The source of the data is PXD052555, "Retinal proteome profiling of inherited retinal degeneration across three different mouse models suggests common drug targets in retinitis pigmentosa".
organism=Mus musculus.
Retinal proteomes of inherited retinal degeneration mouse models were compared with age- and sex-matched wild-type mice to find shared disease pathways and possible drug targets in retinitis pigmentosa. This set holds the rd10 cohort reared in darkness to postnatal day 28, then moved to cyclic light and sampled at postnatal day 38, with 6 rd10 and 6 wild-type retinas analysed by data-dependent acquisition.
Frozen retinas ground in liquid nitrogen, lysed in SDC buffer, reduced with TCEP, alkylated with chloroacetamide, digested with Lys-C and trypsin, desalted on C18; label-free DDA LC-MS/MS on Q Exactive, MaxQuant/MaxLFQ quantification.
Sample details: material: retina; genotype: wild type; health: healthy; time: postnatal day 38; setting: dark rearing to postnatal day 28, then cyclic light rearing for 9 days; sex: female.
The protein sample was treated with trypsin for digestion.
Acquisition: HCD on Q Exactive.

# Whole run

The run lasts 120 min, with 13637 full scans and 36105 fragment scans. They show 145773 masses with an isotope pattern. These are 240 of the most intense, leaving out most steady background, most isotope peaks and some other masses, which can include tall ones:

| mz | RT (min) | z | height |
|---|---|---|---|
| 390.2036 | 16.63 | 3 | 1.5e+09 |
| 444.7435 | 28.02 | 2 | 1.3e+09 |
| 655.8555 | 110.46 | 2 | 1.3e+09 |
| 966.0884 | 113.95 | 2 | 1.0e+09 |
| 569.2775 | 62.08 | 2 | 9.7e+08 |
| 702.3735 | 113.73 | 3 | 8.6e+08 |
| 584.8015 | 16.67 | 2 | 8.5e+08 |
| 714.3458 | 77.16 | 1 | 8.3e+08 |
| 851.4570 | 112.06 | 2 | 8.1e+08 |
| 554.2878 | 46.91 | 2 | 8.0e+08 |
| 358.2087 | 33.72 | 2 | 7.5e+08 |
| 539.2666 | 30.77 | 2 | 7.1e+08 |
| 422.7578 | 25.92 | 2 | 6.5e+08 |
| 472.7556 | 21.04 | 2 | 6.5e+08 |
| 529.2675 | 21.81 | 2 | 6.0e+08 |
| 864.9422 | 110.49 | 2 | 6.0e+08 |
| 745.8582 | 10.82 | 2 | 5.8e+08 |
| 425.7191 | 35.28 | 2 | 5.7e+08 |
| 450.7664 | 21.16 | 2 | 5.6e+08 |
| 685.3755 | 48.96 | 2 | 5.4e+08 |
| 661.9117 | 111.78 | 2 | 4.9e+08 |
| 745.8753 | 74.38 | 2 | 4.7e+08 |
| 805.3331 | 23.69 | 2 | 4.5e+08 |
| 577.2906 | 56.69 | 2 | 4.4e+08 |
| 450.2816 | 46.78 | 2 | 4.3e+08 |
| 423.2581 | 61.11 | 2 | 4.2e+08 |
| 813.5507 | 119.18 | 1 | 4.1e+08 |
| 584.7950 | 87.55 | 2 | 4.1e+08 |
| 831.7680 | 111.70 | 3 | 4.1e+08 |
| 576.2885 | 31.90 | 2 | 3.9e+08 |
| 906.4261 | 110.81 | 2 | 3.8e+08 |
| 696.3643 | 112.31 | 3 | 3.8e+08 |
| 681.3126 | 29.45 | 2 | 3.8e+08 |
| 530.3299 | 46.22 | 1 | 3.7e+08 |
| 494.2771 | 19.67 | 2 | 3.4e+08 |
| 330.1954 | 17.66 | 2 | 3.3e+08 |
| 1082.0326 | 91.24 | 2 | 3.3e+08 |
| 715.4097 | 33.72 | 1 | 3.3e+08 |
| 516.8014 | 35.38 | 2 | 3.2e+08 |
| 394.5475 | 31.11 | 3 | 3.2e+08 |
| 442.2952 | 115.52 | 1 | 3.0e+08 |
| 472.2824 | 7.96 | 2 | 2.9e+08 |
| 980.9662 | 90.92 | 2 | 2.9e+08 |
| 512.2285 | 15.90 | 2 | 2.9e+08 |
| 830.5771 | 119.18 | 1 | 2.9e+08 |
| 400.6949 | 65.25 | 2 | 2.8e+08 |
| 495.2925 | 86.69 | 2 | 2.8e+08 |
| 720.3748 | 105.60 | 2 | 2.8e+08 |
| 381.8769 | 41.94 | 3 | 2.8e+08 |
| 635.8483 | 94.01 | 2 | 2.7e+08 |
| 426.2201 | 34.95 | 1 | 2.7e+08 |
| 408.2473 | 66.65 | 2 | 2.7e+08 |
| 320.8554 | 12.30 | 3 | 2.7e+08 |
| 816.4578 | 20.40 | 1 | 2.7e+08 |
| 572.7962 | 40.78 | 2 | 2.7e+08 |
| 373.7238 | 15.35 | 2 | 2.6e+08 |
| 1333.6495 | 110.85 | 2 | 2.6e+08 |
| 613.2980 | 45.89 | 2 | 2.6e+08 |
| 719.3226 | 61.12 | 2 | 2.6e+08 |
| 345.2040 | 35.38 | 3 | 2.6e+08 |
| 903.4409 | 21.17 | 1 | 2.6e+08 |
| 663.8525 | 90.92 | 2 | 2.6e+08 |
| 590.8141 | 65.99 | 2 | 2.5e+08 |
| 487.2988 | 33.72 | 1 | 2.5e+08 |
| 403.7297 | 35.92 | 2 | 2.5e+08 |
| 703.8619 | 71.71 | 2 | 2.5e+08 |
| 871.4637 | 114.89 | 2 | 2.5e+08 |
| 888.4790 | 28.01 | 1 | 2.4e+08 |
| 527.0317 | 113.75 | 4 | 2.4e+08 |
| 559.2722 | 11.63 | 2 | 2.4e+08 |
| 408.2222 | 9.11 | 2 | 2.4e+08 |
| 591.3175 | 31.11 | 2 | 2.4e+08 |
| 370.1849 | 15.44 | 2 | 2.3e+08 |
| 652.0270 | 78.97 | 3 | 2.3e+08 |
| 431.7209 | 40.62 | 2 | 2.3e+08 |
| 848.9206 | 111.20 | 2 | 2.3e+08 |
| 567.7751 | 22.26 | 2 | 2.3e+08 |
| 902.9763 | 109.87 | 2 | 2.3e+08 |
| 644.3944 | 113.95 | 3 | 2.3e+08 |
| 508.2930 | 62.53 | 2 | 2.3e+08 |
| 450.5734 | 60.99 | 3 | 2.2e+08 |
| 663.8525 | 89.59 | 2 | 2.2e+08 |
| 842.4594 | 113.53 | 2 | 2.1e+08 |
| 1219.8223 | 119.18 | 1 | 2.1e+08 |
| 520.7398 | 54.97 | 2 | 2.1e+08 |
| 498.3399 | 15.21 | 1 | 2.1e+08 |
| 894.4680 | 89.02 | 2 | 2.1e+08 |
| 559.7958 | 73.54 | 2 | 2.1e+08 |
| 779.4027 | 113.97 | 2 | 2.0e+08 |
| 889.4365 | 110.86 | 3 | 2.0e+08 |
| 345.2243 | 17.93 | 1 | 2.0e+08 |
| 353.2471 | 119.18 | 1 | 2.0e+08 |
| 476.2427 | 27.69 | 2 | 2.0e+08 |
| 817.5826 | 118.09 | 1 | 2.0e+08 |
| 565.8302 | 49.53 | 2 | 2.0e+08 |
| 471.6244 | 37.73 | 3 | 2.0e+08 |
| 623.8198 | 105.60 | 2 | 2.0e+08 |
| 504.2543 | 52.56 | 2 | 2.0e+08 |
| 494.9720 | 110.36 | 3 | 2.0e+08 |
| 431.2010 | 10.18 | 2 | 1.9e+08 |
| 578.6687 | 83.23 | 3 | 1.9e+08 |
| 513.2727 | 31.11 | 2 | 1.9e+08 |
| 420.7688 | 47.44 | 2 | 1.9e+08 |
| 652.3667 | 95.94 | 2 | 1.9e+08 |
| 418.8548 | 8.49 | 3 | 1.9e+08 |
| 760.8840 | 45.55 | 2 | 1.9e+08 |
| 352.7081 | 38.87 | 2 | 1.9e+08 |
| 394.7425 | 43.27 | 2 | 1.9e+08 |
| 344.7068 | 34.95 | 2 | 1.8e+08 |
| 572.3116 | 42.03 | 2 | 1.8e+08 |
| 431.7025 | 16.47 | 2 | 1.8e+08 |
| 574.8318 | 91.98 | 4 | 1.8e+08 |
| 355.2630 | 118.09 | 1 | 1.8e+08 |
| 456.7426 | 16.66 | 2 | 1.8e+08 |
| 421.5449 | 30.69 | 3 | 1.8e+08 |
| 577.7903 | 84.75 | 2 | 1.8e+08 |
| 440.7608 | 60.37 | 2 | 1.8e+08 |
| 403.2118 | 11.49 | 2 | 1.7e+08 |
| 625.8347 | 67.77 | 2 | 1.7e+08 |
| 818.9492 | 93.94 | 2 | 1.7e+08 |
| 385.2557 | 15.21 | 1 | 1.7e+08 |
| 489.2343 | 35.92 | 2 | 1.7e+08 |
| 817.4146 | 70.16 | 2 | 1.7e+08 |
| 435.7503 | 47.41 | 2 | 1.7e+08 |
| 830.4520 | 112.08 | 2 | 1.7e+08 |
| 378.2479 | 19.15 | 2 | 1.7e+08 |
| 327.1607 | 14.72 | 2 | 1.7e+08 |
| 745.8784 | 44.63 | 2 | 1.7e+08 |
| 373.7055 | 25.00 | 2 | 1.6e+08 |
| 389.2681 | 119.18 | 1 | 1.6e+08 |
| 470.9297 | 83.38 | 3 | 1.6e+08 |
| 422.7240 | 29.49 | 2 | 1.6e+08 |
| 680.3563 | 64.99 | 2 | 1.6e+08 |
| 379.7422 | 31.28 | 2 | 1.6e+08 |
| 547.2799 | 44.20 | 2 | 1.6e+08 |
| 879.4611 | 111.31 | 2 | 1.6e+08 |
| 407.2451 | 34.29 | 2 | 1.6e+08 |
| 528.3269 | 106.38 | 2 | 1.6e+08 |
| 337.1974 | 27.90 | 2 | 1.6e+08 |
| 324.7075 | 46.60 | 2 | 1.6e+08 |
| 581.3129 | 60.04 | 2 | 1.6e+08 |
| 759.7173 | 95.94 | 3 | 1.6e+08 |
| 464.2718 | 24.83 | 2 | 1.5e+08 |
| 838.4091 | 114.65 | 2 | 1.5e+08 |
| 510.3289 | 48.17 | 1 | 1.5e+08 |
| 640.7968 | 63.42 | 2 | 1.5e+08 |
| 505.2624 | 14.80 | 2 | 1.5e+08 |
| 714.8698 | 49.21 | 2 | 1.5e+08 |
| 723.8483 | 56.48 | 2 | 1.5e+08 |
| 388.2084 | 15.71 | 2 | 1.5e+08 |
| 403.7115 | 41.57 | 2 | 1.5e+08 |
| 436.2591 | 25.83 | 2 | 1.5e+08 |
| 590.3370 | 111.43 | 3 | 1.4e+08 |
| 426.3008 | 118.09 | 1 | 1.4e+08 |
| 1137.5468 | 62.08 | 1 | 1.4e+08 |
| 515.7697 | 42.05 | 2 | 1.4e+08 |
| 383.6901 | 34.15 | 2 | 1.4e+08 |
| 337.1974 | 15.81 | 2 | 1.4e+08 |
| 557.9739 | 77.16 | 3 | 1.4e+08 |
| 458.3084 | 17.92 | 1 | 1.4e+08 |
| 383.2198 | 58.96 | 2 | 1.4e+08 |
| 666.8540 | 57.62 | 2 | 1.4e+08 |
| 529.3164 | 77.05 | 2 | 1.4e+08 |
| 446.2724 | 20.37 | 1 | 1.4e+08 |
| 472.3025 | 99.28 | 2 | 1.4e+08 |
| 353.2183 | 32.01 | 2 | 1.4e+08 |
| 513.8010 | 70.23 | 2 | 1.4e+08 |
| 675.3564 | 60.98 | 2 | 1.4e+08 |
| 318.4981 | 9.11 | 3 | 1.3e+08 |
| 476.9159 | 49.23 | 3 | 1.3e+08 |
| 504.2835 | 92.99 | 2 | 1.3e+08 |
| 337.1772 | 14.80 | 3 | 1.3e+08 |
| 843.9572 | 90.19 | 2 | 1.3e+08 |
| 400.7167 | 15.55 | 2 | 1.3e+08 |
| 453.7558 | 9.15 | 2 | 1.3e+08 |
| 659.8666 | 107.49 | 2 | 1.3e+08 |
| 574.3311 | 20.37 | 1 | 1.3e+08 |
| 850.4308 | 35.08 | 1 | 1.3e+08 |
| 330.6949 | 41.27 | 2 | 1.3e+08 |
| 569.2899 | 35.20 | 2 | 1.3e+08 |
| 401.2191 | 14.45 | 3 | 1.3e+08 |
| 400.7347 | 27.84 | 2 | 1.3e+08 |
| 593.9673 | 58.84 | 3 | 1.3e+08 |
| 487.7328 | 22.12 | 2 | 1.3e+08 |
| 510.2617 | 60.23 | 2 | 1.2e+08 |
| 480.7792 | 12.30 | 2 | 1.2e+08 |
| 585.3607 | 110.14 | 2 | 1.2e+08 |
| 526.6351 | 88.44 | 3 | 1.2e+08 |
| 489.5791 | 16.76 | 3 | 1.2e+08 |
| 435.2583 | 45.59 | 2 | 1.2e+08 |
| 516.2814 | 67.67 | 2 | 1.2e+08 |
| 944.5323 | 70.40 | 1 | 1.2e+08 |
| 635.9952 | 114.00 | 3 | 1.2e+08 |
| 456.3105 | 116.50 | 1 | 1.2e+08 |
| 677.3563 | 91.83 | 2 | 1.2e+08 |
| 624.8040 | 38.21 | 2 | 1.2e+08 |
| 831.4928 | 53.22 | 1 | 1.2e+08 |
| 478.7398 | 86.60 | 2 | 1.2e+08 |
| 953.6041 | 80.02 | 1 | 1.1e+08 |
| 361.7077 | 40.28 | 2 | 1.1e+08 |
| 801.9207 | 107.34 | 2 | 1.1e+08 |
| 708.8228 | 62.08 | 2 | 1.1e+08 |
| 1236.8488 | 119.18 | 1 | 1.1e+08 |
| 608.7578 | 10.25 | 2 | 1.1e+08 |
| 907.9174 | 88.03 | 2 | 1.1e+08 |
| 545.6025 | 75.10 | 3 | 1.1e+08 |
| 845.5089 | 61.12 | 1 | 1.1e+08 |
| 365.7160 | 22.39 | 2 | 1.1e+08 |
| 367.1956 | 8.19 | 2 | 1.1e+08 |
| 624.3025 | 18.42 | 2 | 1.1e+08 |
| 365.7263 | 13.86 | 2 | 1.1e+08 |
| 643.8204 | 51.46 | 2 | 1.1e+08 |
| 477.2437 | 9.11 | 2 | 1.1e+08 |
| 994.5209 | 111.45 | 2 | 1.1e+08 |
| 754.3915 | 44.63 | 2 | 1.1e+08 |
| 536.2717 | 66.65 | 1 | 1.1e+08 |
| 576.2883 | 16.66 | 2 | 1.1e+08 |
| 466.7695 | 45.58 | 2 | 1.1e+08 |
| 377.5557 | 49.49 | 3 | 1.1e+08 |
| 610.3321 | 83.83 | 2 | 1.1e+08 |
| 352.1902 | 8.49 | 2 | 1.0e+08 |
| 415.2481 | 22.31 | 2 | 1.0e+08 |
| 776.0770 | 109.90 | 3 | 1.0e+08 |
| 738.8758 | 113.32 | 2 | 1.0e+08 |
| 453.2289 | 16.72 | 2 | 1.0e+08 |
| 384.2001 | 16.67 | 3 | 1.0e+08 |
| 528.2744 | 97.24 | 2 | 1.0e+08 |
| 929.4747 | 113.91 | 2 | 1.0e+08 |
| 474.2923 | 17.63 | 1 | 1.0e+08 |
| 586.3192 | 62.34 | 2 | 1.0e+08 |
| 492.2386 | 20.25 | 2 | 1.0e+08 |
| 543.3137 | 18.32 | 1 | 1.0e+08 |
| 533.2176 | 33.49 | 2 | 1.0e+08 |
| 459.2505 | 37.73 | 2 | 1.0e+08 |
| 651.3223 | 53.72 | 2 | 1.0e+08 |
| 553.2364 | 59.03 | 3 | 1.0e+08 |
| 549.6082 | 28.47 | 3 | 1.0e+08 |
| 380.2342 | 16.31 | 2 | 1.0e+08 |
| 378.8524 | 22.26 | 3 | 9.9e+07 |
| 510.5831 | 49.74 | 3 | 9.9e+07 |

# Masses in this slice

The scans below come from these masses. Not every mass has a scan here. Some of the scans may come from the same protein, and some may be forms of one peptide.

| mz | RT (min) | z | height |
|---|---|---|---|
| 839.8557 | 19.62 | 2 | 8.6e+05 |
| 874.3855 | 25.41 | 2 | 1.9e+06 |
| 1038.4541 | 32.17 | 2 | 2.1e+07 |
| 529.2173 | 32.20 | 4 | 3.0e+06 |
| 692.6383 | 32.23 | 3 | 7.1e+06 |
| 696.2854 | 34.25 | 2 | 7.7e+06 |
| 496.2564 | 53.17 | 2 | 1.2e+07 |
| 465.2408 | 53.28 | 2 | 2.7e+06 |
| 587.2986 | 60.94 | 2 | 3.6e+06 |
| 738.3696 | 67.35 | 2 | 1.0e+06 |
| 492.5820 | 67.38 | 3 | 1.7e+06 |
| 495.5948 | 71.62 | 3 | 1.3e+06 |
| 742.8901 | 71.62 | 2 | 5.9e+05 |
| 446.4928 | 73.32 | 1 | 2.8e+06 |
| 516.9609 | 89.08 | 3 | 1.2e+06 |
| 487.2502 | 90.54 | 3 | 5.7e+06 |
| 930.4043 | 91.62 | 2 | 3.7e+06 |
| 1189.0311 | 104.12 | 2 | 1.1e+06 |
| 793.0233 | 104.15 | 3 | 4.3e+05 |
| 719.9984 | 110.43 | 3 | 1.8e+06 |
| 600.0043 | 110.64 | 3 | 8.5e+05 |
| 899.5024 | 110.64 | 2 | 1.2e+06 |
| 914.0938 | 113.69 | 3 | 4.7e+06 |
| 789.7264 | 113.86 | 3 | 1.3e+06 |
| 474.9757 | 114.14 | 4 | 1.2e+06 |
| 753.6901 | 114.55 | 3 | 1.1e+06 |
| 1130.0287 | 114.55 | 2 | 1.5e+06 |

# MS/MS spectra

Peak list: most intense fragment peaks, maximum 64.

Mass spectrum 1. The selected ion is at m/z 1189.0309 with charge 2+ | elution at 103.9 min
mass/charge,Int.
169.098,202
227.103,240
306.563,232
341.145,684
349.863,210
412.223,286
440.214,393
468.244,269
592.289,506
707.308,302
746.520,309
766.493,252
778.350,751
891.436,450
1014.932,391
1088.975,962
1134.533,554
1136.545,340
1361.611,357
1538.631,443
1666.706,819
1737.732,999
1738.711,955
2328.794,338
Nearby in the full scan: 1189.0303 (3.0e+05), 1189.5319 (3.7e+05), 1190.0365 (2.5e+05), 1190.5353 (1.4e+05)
Ion assignments: int. PE (227.103); int. PEN (341.145); int. PENV (440.214); y5 (592.289); y6 (707.308); y7 (778.350); y8 (891.436); y20^2 (1088.975); y10 (1134.533); y13 (1538.631); y15 (1666.706); y16 (1737.732)
Rank 1: LSPENVAGAC[Carbamidomethyl]EDGWLADC[Carbamidomethyl]GSLR - probable

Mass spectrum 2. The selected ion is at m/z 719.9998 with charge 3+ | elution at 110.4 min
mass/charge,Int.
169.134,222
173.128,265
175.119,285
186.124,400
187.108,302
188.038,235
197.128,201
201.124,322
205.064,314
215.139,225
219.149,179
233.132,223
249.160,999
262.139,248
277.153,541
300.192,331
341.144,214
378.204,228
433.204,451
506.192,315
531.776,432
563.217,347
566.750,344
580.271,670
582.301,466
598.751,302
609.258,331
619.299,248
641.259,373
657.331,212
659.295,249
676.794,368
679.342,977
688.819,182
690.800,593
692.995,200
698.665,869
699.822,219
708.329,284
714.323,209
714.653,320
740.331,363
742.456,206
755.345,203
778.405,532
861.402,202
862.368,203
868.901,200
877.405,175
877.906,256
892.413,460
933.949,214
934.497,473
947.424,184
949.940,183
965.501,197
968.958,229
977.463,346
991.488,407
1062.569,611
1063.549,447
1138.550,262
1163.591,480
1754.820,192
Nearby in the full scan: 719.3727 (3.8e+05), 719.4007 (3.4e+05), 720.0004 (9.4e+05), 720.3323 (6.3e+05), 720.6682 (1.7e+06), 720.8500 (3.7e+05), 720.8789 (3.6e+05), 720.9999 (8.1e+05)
Ion assignments: b2 (205.064); y2 (262.139); y4 (433.204); y5 (580.271); y6 (679.342); y13-NH3^2 (690.800); p-CH4SO^3 (698.665); p-NH3^3 (714.323); p-NH3^3+i (714.653); y14-NH3^2 (755.345); y7 (778.405); y16-NH3^2 (868.901); y16^2 (877.405); y16^2+i (877.906); y17^2 (933.949); y9 (934.497); y18-NH3^2 (968.958); y18^2 (977.463)
Rank 1: GM[Oxidation]SLNLEPDNVGVVVFGNDK with a potassium ion in place of a proton (+37.956 Da); the site is not settled - possible

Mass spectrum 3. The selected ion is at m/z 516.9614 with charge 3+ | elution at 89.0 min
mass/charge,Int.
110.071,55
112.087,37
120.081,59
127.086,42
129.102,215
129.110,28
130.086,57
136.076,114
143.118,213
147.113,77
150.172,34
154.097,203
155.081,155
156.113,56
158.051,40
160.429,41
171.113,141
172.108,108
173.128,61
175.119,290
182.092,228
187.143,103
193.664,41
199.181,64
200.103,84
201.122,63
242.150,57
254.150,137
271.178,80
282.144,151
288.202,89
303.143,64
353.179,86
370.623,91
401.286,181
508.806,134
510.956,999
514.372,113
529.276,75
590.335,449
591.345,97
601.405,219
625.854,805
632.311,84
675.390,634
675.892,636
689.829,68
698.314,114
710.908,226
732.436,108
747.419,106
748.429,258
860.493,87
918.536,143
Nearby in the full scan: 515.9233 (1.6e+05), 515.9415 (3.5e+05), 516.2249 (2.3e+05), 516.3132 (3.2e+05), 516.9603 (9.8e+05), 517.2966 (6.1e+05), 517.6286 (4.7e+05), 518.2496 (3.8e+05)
Ion assignments: Imm-R-NH3 (112.087); Imm-Y (136.076); int. AV-CO (143.118); int. AV (171.113); a2 (172.108); int. SL-CO (173.128); y1 (175.119); b2-H2O (182.092); b2 (200.103); int. SL (201.122); int. AVA (242.150); a3 (271.178); b3-NH3 (282.144); y2 (288.202); b4-NH3 (353.179); y3 (401.286); y8^2 (508.806); p-H2O^3 (510.956); y4 (514.372); y9^2 (590.335); y5 (601.405); y10^2 (625.854); y11^2 (675.390); y11^2+i (675.892); y12^2 (710.908); y6 (732.436); y7 (860.493)
Rank 1: QAVAYRQMSLLLR - confident

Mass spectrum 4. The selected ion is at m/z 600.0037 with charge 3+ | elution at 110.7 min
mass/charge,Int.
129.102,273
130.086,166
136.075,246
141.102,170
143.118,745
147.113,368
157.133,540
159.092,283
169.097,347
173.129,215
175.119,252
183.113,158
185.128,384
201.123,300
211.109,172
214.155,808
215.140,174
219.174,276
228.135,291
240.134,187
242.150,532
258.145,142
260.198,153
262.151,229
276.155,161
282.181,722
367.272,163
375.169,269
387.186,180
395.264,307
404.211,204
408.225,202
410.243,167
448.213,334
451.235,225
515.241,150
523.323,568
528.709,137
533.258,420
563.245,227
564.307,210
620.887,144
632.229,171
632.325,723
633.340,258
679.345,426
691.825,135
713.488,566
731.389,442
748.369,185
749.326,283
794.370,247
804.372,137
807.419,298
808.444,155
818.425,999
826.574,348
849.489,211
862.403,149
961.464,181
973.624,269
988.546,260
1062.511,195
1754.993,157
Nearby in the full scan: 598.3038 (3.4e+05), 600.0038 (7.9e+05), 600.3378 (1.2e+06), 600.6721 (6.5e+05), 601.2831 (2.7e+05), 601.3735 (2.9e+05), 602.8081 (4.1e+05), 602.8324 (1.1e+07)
Ion assignments: y1-H2O (129.102); y1-NH3 (130.086); a1 (143.118); y1 (147.113); a2 (214.155); int. APA (240.134); b2 (242.150); y2-H2O (258.145); y2 (276.155); int. PAL (282.181); y3-NH3 (387.186); int. PALI (395.264); y3 (404.211); b4 (410.243); y4-H2O (515.241); b5 (523.323); y4 (533.258); y5 (632.325); y6 (731.389); y7 (818.425); b9-H2O (849.489)
Rank 1: [Carbamidomethyl]-IAPALISSGISVVEQEK - likely

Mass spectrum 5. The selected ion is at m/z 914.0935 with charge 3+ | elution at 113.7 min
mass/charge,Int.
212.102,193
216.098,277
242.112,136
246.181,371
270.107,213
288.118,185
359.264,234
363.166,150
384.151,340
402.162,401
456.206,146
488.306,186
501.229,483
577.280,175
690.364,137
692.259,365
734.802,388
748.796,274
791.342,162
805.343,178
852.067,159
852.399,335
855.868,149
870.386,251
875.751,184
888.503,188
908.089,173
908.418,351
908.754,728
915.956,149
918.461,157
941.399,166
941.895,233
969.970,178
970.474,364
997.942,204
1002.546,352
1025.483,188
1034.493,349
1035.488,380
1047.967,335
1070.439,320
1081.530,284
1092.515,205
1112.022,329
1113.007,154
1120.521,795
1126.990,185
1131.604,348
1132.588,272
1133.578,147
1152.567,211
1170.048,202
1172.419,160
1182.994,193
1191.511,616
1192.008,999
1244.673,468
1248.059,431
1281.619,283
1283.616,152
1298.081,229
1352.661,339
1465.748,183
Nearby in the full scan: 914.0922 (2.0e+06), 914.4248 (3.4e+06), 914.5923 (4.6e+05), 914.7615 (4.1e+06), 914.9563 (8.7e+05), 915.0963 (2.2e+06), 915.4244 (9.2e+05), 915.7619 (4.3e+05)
Ion assignments: y2 (246.181); b3-H2O (270.107); b3 (288.118); y3 (359.264); b4-H2O (384.151); b4 (402.162); y4 (488.306); b5 (501.229); y24^3 (852.067); y24^3+i (852.399); y25^3 (875.751); y8 (888.503); p-H2O^3 (908.089); p-NH3^3 (908.418); p-NH3^3+i (908.754); y9 (1002.546); y19-H2O^2 (1025.483); y19^2 (1034.493); y21^2 (1120.521); y22^2 (1170.048); b12 (1172.419); y11 (1244.673)
Rank 1: DATNVGDEGGFAPNILENSEALELVK + a calcium ion in place of two protons (+37.947 Da) (site open) - possible

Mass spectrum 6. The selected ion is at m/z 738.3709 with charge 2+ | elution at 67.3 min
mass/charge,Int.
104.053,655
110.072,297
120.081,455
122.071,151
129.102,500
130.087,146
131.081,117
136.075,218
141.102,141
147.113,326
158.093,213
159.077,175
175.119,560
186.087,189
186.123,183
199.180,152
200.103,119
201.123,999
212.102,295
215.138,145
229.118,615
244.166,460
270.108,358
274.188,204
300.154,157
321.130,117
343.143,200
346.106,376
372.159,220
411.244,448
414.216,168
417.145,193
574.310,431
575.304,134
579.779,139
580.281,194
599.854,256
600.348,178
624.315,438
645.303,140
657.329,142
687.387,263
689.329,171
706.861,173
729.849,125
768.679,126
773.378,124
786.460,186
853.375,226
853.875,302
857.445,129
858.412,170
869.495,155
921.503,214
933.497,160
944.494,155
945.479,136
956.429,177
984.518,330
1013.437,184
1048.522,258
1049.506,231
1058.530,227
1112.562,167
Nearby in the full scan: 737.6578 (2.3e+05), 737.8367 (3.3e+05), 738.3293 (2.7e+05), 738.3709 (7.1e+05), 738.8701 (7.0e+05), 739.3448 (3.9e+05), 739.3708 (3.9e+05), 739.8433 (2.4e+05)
Ion assignments: Imm-M (104.053); Imm-H (110.072); Imm-Y (136.075); y1-NH3 (158.093); y1 (175.119); int. AQ (200.103); a2 (201.123); b2 (229.118); y2 (274.188); b3 (300.154); y3 (411.244); int. LYH (414.216); y4 (574.310); y9-NH3^2 (580.281); y10^2 (624.315); y5 (687.387); p-NH3^2 (729.849); y6 (786.460); y7-CH4SO (869.495); y7 (933.497); y8 (1048.522)
Rank 1: DIAQDM[Oxidation]VLYHVR - confident

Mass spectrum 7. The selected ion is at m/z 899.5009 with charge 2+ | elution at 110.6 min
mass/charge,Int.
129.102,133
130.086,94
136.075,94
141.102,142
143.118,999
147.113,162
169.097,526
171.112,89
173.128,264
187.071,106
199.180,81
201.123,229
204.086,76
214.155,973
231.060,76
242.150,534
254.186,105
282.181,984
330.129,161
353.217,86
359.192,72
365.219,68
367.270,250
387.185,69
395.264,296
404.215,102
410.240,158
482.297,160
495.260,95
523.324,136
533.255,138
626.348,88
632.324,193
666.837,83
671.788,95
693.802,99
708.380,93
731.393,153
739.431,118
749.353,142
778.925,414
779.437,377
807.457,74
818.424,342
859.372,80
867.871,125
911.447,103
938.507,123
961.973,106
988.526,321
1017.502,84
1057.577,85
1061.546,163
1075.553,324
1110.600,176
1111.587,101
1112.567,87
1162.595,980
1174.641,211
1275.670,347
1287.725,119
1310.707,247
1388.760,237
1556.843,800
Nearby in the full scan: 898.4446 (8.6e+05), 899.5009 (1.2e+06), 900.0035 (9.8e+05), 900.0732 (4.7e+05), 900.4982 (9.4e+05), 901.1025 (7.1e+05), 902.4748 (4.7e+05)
Ion assignments: y1-H2O (129.102); y1-NH3 (130.086); int. AP-CO (141.102); a1 (143.118); y1 (147.113); int. AP (169.097); b1 (171.112); int. IS-CO (173.128); int. IS (201.123); a2 (214.155); b2 (242.150); int. PAL (282.181); int. APAL (353.217); y3-NH3 (387.185); int. PALI (395.264); y3 (404.215); b4 (410.240); int. PALIS (482.297); b5 (523.324); y4 (533.255); y5 (632.324); y6 (731.393); y15^2 (778.925); y7 (818.424); y9 (988.526); y10 (1075.553); y11 (1162.595); y12 (1275.670); y13 (1388.760); y15 (1556.843)
Rank 1: [Carbamidomethyl]-IAPALISSGISVVEQEK - probable

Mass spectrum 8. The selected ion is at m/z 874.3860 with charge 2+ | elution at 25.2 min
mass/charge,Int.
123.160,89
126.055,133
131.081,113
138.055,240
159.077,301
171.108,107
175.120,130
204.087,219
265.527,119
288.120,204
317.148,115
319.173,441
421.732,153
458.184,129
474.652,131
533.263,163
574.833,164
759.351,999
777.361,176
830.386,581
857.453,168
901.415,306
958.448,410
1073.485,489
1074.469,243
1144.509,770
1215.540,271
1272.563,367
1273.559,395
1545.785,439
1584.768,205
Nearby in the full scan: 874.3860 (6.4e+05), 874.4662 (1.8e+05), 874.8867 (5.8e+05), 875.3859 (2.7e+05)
Ion assignments: a2 (131.081); b2 (159.077); b3 (288.120); int. STGA (317.148); b5-H2O (458.184); y5 (533.263); y7 (759.351); y8 (830.386); y9 (901.415); y10 (958.448); y11 (1073.485); y12 (1144.509); y13 (1215.540); y14 (1272.563); y14+i (1273.559)
Rank 1: SAESTGAADGAAPEEGEAK - confident

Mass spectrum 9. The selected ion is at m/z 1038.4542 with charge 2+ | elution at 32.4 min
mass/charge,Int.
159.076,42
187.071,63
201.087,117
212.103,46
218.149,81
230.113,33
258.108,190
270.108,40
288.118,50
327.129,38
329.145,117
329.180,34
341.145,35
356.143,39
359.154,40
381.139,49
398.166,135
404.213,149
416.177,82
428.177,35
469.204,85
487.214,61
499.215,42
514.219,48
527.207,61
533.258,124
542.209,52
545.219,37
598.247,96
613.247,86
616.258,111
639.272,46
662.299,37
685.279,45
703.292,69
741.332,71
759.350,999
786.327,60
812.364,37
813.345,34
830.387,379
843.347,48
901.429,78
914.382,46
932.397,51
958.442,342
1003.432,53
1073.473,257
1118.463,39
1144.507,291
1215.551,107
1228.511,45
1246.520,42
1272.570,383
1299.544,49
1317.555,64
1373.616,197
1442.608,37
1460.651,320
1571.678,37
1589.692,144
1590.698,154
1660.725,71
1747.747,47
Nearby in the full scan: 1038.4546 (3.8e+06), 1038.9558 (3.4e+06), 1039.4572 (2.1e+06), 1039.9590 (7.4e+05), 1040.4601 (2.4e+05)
Compared with scan 8, this peptide measures about 328.14 Da heavier. Shared peaks include scan 8's y7, y8, y9, y10, y11, y12, y13 and y14. Shifted by that mass: scan 8's b2 to 487.214 (b6 here), b3 to 616.258 (b7 here).
Ion assignments: int. AS (159.076); int. GE (187.071); int. EA (201.087); y2 (218.149); a3 (230.113); b3 (258.108); int. EAS-H2O (270.108); int. EAS (288.118); b4 (329.145); y3-H2O (329.180); int. PEE (356.143); int. EASA (359.154); b5-H2O (398.166); y4 (404.213); b5 (416.177); b6-H2O (469.204); b6 (487.214); y5 (533.258); int. PEEGE (542.209); b7-H2O (598.247); int. PEEGEA (613.247); b7 (616.258); y6 (662.299); b8-H2O (685.279); b8 (703.292); y7-H2O (741.332); y7 (759.350); b9-H2O (786.327); y8 (830.387); b10-H2O (843.347); y9 (901.429); b11-H2O (914.382); b11 (932.397); y10 (958.442); b12 (1003.432); y11 (1073.473); b13 (1118.463); y12 (1144.507); y13 (1215.551); b15-H2O (1228.511); b15 (1246.520); y14 (1272.570); b16-H2O (1299.544); b16 (1317.555); y15 (1373.616); y16 (1460.651); y17-H2O (1571.678); y17 (1589.692); y17+i (1590.698); y18 (1660.725); y19 (1747.747)
Rank 1: AGEASAESTGAADGAAPEEGEAK - confident

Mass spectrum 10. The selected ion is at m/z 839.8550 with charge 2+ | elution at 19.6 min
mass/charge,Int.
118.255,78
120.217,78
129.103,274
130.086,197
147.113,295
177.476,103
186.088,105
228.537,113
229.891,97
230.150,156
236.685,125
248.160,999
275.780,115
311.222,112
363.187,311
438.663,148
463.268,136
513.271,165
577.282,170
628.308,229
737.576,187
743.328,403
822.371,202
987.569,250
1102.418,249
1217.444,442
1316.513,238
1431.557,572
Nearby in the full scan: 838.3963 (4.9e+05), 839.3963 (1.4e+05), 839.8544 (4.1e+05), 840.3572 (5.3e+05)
Ion assignments: y1-H2O (129.103); y1-NH3 (130.086); y1 (147.113); y2-H2O (230.150); y2 (248.160); b12 (1431.557)
Rank 1: C[Carbamidomethyl]C[Carbamidomethyl]KESTSSESFQTK - possible

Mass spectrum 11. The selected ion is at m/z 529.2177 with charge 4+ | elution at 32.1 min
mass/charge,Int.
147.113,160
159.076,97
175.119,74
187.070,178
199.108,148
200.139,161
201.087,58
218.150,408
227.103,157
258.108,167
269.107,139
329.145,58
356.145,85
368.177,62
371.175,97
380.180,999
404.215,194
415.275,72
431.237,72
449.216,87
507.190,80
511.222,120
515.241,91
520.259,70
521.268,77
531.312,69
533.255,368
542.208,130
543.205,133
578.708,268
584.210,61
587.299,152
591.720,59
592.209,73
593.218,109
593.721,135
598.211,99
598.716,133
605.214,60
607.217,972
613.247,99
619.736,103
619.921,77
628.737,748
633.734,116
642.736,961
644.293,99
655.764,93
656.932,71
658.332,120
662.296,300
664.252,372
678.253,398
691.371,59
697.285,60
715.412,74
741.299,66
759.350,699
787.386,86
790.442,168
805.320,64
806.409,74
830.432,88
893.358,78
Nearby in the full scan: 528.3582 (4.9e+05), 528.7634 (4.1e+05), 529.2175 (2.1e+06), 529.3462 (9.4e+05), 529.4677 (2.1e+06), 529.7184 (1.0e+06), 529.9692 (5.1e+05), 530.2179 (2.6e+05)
Ion assignments: y1 (147.113); y2-H2O (200.139); y2 (218.150); b3 (258.108); b4 (329.145); int. PEE (356.145); y7-H2O^2 (371.175); y7^2 (380.180); y4 (404.215); y5-H2O (515.241); y5 (533.255); int. PEEGE (542.208); int. PEEGEA (613.247); y6-H2O (644.293); y14^2 (655.764); y6 (662.296); y15-H2O^2 (697.285); y7 (759.350); y17-H2O^2 (805.320); y19^2 (893.358)
Rank 1: AGEASAESTGAADGAAPEEGEAK + a calcium ion in place of two protons (+37.947 Da) (site open) - possible

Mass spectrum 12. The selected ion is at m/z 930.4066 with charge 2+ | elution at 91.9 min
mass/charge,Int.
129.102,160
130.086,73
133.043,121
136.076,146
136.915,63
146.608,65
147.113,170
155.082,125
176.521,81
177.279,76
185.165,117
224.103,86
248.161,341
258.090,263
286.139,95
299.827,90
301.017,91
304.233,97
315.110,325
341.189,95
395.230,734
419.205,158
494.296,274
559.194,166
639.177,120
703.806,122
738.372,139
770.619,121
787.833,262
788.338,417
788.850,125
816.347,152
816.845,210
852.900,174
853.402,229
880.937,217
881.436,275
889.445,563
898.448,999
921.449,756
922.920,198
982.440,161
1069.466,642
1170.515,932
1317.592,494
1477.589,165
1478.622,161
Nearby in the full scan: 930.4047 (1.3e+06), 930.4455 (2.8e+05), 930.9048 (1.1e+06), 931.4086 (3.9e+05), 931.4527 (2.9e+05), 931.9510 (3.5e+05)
Ion assignments: y1-H2O (129.102); y1-NH3 (130.086); Imm-C(cam) (133.043); y1 (147.113); int. GP (155.082); y2 (248.161); int. PC[Carbamidomethyl] (258.090); b3 (286.139); int. GPC[Carbamidomethyl] (315.110); y3 (395.230); y4 (494.296); y6 (738.372); y13^2 (787.833); y13^2+i (788.338); y14^2 (816.347); y14^2+i (816.845); y7 (853.402); y8 (982.440); y9 (1069.466); y10 (1170.515); y11 (1317.592); y12 (1477.589)
Rank 1: LDGPC[Carbamidomethyl]FTSEDEDVFTK - confident

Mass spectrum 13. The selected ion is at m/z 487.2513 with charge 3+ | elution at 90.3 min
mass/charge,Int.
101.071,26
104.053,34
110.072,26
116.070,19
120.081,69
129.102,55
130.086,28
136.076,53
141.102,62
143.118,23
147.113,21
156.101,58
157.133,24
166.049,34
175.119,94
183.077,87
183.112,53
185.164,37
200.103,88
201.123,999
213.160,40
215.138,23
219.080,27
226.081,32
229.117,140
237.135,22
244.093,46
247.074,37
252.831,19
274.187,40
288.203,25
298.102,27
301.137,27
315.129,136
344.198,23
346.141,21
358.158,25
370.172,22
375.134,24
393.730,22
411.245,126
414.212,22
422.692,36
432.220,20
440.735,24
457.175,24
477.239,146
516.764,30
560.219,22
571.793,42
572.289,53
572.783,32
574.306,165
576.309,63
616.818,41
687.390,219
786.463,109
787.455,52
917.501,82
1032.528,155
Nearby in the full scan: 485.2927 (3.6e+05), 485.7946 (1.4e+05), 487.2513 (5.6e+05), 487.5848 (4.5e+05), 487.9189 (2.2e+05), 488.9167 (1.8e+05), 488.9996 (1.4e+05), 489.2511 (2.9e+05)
Relative to scan 6, the neutral mass is about 16.00 Da lighter. Recurring here: scan 6's b2, y1, y2, y3, y4, y5 and y6. Shifted by that mass: that scan's y7 to 917.501, y8 to 1032.528.
Ion assignments: Imm-Q (101.071); Imm-M (104.053); Imm-H (110.072); Imm-Y (136.076); y1 (175.119); int. VL-CO (185.164); int. AQ (200.103); a2 (201.123); int. VL (213.160); int. DM-CO (219.080); b2 (229.117); int. HV (237.135); int. QD (244.093); int. DM (247.074); y2 (274.187); int. AQD (315.129); y5^2 (344.198); int. DMV (346.141); int. QDM (375.134); y6^2 (393.730); y3 (411.245); int. LYH (414.212); y8^2 (516.764); y9-H2O^2 (571.793); y9-NH3^2 (572.289); y4 (574.306); y5 (687.390); y6 (786.463); y7 (917.501); y8 (1032.528)
Rank 1: DIAQDMVLYHVR - confident

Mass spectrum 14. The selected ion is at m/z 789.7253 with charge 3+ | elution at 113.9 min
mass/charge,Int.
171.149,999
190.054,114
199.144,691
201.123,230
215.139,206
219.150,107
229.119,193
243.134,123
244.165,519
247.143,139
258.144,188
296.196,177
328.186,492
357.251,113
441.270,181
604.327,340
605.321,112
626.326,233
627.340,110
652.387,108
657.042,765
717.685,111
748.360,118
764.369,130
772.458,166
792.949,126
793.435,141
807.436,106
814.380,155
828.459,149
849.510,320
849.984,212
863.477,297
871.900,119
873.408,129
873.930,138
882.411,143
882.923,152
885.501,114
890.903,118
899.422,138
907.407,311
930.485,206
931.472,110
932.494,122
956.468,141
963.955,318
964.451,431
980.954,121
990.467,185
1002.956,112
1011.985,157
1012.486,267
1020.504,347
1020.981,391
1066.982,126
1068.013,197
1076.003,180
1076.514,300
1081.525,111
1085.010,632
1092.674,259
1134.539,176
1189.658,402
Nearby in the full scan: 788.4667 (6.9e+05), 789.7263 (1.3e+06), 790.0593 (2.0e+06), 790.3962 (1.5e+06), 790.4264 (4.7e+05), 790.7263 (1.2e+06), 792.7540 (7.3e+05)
Ion assignments: a2 (171.149); b2 (199.144); y2-H2O (258.144); b3 (328.186); b4 (441.270); y5 (604.327); y14^2 (814.380); y15^2 (871.900); y16^2 (907.407); y17^2 (963.955); y17^2+i (964.451); y18-NH3^2 (1011.985); y18-NH3^2+i (1012.486); y18^2 (1020.504); y19-H2O^2 (1076.003); y19-NH3^2 (1076.514); y19^2 (1085.010); y20^2 (1134.539)
Rank 1: VVELLADIVQNSSLEDSQIEK, carrying a calcium ion in place of two protons (+37.947 Da) at an undetermined site - possible

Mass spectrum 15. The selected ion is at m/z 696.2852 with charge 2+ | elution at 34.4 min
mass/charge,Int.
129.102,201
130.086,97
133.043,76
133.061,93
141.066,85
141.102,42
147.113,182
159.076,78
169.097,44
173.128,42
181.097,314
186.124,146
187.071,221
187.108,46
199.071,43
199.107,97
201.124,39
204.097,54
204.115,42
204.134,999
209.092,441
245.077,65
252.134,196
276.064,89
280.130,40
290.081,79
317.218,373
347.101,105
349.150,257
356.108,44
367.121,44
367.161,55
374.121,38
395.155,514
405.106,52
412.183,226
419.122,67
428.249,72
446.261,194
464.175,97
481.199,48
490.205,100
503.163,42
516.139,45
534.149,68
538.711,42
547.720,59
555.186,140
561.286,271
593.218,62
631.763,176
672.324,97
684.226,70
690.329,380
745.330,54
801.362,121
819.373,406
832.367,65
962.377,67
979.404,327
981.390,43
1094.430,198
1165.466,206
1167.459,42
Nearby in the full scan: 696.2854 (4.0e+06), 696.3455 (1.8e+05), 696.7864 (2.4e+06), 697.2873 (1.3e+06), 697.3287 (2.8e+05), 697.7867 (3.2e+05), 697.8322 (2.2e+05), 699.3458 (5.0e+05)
Ion assignments: y1-H2O (129.102); y1-NH3 (130.086); Imm-C(cam) (133.043); int. PA-CO (141.102); y1 (147.113); int. AD-CO (159.076); int. PA (169.097); y2-H2O (186.124); int. AD (187.071); y2-NH3 (187.108); a2 (199.107); y2 (204.134); b2-H2O (209.092); int. ED (245.077); int. DC[Carbamidomethyl] (276.064); b3-H2O (280.130); int. C[Carbamidomethyl]E (290.081); y3 (317.218); int. ADC[Carbamidomethyl] (347.101); int. EED-H2O (356.108); int. EED (374.121); b4-H2O (395.155); int. DC[Carbamidomethyl]E (405.106); int. C[Carbamidomethyl]EE (419.122); y4-H2O (428.249); y4 (446.261); y8-H2O^2 (481.199); y8^2 (490.205); int. EEDE (503.163); int. DC[Carbamidomethyl]EE (534.149); y9-H2O^2 (538.711); y9^2 (547.720); b5-H2O (555.186); y5 (561.286); y11^2 (631.763); y6-H2O (672.324); b6-H2O (684.226); y6 (690.329); y7-H2O (801.362); y7 (819.373); y8-NH3 (962.377); y8 (979.404); y9 (1094.430); y10 (1165.466)
Rank 1: EPADC[Carbamidomethyl]EEDELGK - confident

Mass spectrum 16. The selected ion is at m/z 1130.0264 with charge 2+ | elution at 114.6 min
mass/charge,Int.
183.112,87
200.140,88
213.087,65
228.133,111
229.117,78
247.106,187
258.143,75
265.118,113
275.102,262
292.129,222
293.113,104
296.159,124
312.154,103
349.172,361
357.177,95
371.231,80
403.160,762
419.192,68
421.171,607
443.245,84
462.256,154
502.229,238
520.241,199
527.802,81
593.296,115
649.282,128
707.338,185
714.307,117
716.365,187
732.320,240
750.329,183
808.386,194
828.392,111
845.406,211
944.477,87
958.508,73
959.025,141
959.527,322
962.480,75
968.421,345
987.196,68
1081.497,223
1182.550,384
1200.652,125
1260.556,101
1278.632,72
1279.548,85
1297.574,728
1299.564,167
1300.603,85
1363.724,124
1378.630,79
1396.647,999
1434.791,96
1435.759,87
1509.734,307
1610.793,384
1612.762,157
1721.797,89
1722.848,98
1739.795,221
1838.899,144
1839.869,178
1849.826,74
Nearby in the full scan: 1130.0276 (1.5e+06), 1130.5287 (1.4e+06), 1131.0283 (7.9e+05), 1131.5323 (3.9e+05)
Ion assignments: int. QV-CO (200.140); int. QV (228.133); int. VE (229.117); a2 (265.118); b2-H2O (275.102); int. YQ (292.129); b2 (293.113); y3 (349.172); int. QVE (357.177); b3-H2O (403.160); b3 (421.171); y4 (462.256); b4-H2O (502.229); b4 (520.241); y5 (593.296); b5 (649.282); y6 (707.338); b6-H2O (732.320); b6 (750.329); y7 (808.386); b7-H2O (845.406); b8-H2O (944.477); b8 (962.480); y8 (968.421); y9 (1081.497); y10 (1182.550); y11 (1297.574); y12-H2O (1378.630); y12 (1396.647); y13 (1509.734); y15-H2O (1721.797); y16 (1838.899)
Rank 1: EYQVETIVDTLC[Carbamidomethyl]TNMLSDK - confident

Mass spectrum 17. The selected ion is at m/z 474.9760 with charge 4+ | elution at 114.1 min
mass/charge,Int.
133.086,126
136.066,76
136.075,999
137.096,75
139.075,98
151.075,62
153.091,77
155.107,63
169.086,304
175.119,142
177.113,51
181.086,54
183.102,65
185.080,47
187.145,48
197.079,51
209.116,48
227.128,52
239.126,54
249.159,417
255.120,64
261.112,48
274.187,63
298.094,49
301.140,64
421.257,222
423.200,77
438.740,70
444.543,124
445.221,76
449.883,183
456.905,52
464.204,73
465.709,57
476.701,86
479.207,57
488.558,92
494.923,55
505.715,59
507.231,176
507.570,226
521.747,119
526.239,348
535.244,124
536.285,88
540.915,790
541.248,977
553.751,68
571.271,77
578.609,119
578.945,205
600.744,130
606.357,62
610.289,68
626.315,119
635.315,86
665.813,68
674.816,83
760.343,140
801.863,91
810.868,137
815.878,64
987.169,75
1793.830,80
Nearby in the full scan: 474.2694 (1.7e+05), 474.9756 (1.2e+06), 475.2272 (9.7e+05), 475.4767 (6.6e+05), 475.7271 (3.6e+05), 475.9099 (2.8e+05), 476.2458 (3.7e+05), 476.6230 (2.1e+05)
Ion assignments: Imm-Y (136.075); y1 (175.119); a2 (249.159); y2 (274.187); y3 (421.257); y9^2 (553.751); y10^2 (610.289); y11-NH3^2 (665.813); y13^2 (760.343); y14-H2O^2 (801.863); y14^2 (810.868)
Rank 1: YITGDQLGALYQDFVR with a calcium ion in place of two protons (+37.947 Da); the site is not settled - possible

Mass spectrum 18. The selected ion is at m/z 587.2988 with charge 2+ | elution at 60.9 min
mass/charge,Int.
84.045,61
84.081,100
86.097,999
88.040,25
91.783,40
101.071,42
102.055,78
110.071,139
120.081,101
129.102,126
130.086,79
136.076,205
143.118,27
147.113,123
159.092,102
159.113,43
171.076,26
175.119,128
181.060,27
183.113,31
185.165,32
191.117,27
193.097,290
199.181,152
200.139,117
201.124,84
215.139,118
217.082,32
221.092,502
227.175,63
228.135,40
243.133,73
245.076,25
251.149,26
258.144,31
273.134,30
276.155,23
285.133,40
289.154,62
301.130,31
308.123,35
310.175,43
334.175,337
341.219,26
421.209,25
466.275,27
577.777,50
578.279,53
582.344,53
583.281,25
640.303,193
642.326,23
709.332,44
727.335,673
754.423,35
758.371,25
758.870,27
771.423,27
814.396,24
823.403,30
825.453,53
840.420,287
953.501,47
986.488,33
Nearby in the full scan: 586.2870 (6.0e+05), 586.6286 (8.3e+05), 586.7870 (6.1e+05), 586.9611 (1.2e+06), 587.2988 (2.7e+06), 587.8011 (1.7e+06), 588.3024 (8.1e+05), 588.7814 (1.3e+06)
Ion assignments: Imm-L/I (86.097); Imm-Y (136.076); y1 (175.119); int. IS-H2O (183.113); a2 (193.097); int. LI-CO (199.181); int. IS (201.124); b2 (221.092); int. LI (227.175); int. ISG (258.144); b3 (334.175); y5 (583.281); y6 (640.303); y7-H2O (709.332); y7 (727.335); y8 (840.420); y9 (953.501)
Rank 1: GYLISGSSYAR - confident

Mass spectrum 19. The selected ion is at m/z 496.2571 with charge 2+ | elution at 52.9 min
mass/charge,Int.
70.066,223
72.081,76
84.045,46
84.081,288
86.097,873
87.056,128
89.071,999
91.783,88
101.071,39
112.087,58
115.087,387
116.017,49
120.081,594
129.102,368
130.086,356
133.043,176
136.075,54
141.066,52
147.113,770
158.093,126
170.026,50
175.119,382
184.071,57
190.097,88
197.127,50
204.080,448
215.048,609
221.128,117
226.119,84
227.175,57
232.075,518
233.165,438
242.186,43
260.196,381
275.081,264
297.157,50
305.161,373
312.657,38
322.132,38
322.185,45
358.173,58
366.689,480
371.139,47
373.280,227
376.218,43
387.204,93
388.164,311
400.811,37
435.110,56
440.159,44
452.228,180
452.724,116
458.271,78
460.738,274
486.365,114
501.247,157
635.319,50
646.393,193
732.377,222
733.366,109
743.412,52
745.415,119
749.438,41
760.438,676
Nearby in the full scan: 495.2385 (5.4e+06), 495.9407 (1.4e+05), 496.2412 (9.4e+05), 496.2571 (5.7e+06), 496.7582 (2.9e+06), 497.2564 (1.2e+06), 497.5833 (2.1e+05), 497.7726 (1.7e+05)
Ion assignments: Imm-K-NH3 (84.081); Imm-L/I (86.097); Imm-N (87.056); y1-H2O (129.102); y1-NH3 (130.086); Imm-C(cam) (133.043); y1 (147.113); a2 (204.080); b2 (232.075); y2-H2O (242.186); y2 (260.196); y3 (373.280); int. C[Carbamidomethyl]LL (387.204); int. NC[Carbamidomethyl]L (388.164); int. C[Carbamidomethyl]NC[Carbamidomethyl] (435.110); y7-NH3^2 (452.228); y7^2 (460.738); y4 (486.365); int. NC[Carbamidomethyl]LL (501.247); y5 (646.393); y6-NH3 (743.412); y6 (760.438)
Rank 1: AC[Carbamidomethyl]NC[Carbamidomethyl]LLLK - confident

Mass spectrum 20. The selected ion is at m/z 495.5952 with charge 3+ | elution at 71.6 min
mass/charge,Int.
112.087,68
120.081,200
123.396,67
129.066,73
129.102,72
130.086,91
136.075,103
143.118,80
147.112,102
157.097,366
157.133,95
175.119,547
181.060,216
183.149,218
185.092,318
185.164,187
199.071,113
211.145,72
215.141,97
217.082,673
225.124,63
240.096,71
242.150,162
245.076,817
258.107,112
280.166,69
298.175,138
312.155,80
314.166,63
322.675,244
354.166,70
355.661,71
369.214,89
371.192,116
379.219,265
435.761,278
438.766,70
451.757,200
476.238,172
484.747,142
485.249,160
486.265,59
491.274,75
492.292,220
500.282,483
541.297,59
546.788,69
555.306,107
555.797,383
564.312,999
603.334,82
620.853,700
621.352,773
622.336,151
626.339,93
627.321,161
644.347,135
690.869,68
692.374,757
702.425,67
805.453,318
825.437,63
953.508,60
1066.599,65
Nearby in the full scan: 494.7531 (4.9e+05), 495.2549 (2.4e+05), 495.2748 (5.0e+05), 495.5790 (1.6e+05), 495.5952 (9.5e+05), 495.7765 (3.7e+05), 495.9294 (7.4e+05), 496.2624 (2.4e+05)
Ion assignments: Imm-R-NH3 (112.087); y1 (175.119); int. LP-CO (183.149); int. LP (211.145); a2 (217.082); int. QE-H2O (240.096); int. IQ (242.150); b2 (245.076); int. QE (258.107); y5-NH3^2 (314.166); y5^2 (322.675); int. EIQ (371.192); y6^2 (379.219); y7^2 (435.761); y8-H2O^2 (491.274); y8^2 (500.282); y9-H2O^2 (555.306); y9-NH3^2 (555.797); y9^2 (564.312); y10^2 (620.853); y10^2+i (621.352); y5-H2O (626.339); y5-NH3 (627.321); y5 (644.347)
Rank 1: DEIQEILPTRDR - confident

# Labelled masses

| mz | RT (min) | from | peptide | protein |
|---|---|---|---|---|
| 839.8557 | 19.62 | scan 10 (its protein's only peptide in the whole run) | C[Carbamidomethyl]C[Carbamidomethyl]KESTSSESFQTK (uncertain) | Zfp952, if the peptide is right (rests on one peptide) |
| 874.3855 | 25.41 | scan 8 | SAESTGAADGAAPEEGEAK | Basp1 |
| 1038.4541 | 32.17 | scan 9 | AGEASAESTGAADGAAPEEGEAK | Basp1 |
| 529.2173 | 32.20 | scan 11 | AGEASAESTGAADGAAPEEGEAK with a calcium ion in place of two protons (+37.947 Da) (unlocalised) (only a guess) | Basp1, if the peptide is right |
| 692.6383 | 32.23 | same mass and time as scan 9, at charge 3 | AGEASAESTGAADGAAPEEGEAK | Basp1 |
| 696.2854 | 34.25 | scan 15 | EPADC[Carbamidomethyl]EEDELGK | Pde6b |
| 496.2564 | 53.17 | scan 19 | AC[Carbamidomethyl]NC[Carbamidomethyl]LLLK | Eno2 (or a close relative) |
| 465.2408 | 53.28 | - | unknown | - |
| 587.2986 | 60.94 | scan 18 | GYLISGSSYAR | Cand1 |
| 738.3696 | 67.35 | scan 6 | DIAQDM[Oxidation]VLYHVR | Pde6b |
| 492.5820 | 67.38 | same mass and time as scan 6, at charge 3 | DIAQDM[Oxidation]VLYHVR | Pde6b |
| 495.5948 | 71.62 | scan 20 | DEIQEILPTRDR | Pde6b |
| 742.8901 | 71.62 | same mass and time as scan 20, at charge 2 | DEIQEILPTRDR | Pde6b |
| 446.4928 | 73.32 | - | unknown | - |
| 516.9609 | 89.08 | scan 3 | QAVAYRQMSLLLR | Atp5f1a |
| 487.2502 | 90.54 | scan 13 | DIAQDMVLYHVR | Pde6b |
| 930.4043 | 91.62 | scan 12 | LDGPC[Carbamidomethyl]FTSEDEDVFTK | Pde6b |
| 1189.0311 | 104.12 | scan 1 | LSPENVAGAC[Carbamidomethyl]EDGWLADC[Carbamidomethyl]GSLR | Pde6b |
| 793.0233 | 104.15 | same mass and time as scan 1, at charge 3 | LSPENVAGAC[Carbamidomethyl]EDGWLADC[Carbamidomethyl]GSLR | Pde6b |
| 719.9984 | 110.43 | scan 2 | GM[Oxidation]SLNLEPDNVGVVVFGNDK with a potassium ion in place of a proton (+37.956 Da) (unlocalised) (only a guess) | Atp5f1a, if the peptide is right |
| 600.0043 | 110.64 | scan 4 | [Carbamidomethyl]-IAPALISSGISVVEQEK (uncertain) | Eno2, if the peptide is right |
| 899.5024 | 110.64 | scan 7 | [Carbamidomethyl]-IAPALISSGISVVEQEK | Eno2 |
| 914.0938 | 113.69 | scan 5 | DATNVGDEGGFAPNILENSEALELVK and a calcium ion in place of two protons (+37.947 Da), position not fixed by the fragments (only a guess) | Eno2, if the peptide is right |
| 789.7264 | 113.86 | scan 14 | VVELLADIVQNSSLEDSQIEK and a calcium ion in place of two protons (+37.947 Da), position not fixed by the fragments (only a guess) | Uqcrc1, if the peptide is right |
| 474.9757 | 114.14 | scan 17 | YITGDQLGALYQDFVR with a calcium ion in place of two protons (+37.947 Da); the site is not settled (only a guess) | Eno2, if the peptide is right |
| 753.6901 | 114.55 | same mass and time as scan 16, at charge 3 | EYQVETIVDTLC[Carbamidomethyl]TNMLSDK | Cand1 |
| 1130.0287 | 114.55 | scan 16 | EYQVETIVDTLC[Carbamidomethyl]TNMLSDK | Cand1 |

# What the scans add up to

- Scans 1, 6, 12, 13, 15 and 20: 5 peptides of Rod cGMP-specific 3',5'-cyclic phosphodiesterase subunit beta (Pde6b, P23440). These scans cover residues 27-48, 196-211, 446-457, 461-472 and 476-487 of its 856 residues.
- Scans 7 and 19: 2 peptides of Gamma-enolase (Eno2, P17183). These scans cover residues 73-89 and 336-343 of its 434 residues. 1 of the peptides could also come from a close relative. Scans 4, 5 and 17 may belong here too.
- Scans 8 and 9: 2 peptides of Brain acid soluble protein 1 (Basp1, Q91XV3). These scans cover residues 124-146 of its 226 residues. Scan 11 may belong here too.
- Scans 16 and 18: 2 peptides of Cullin-associated NEDD8-dissociated protein 1 (Cand1, Q6ZQ38). These scans cover residues 81-99 and 972-982 of its 1230 residues.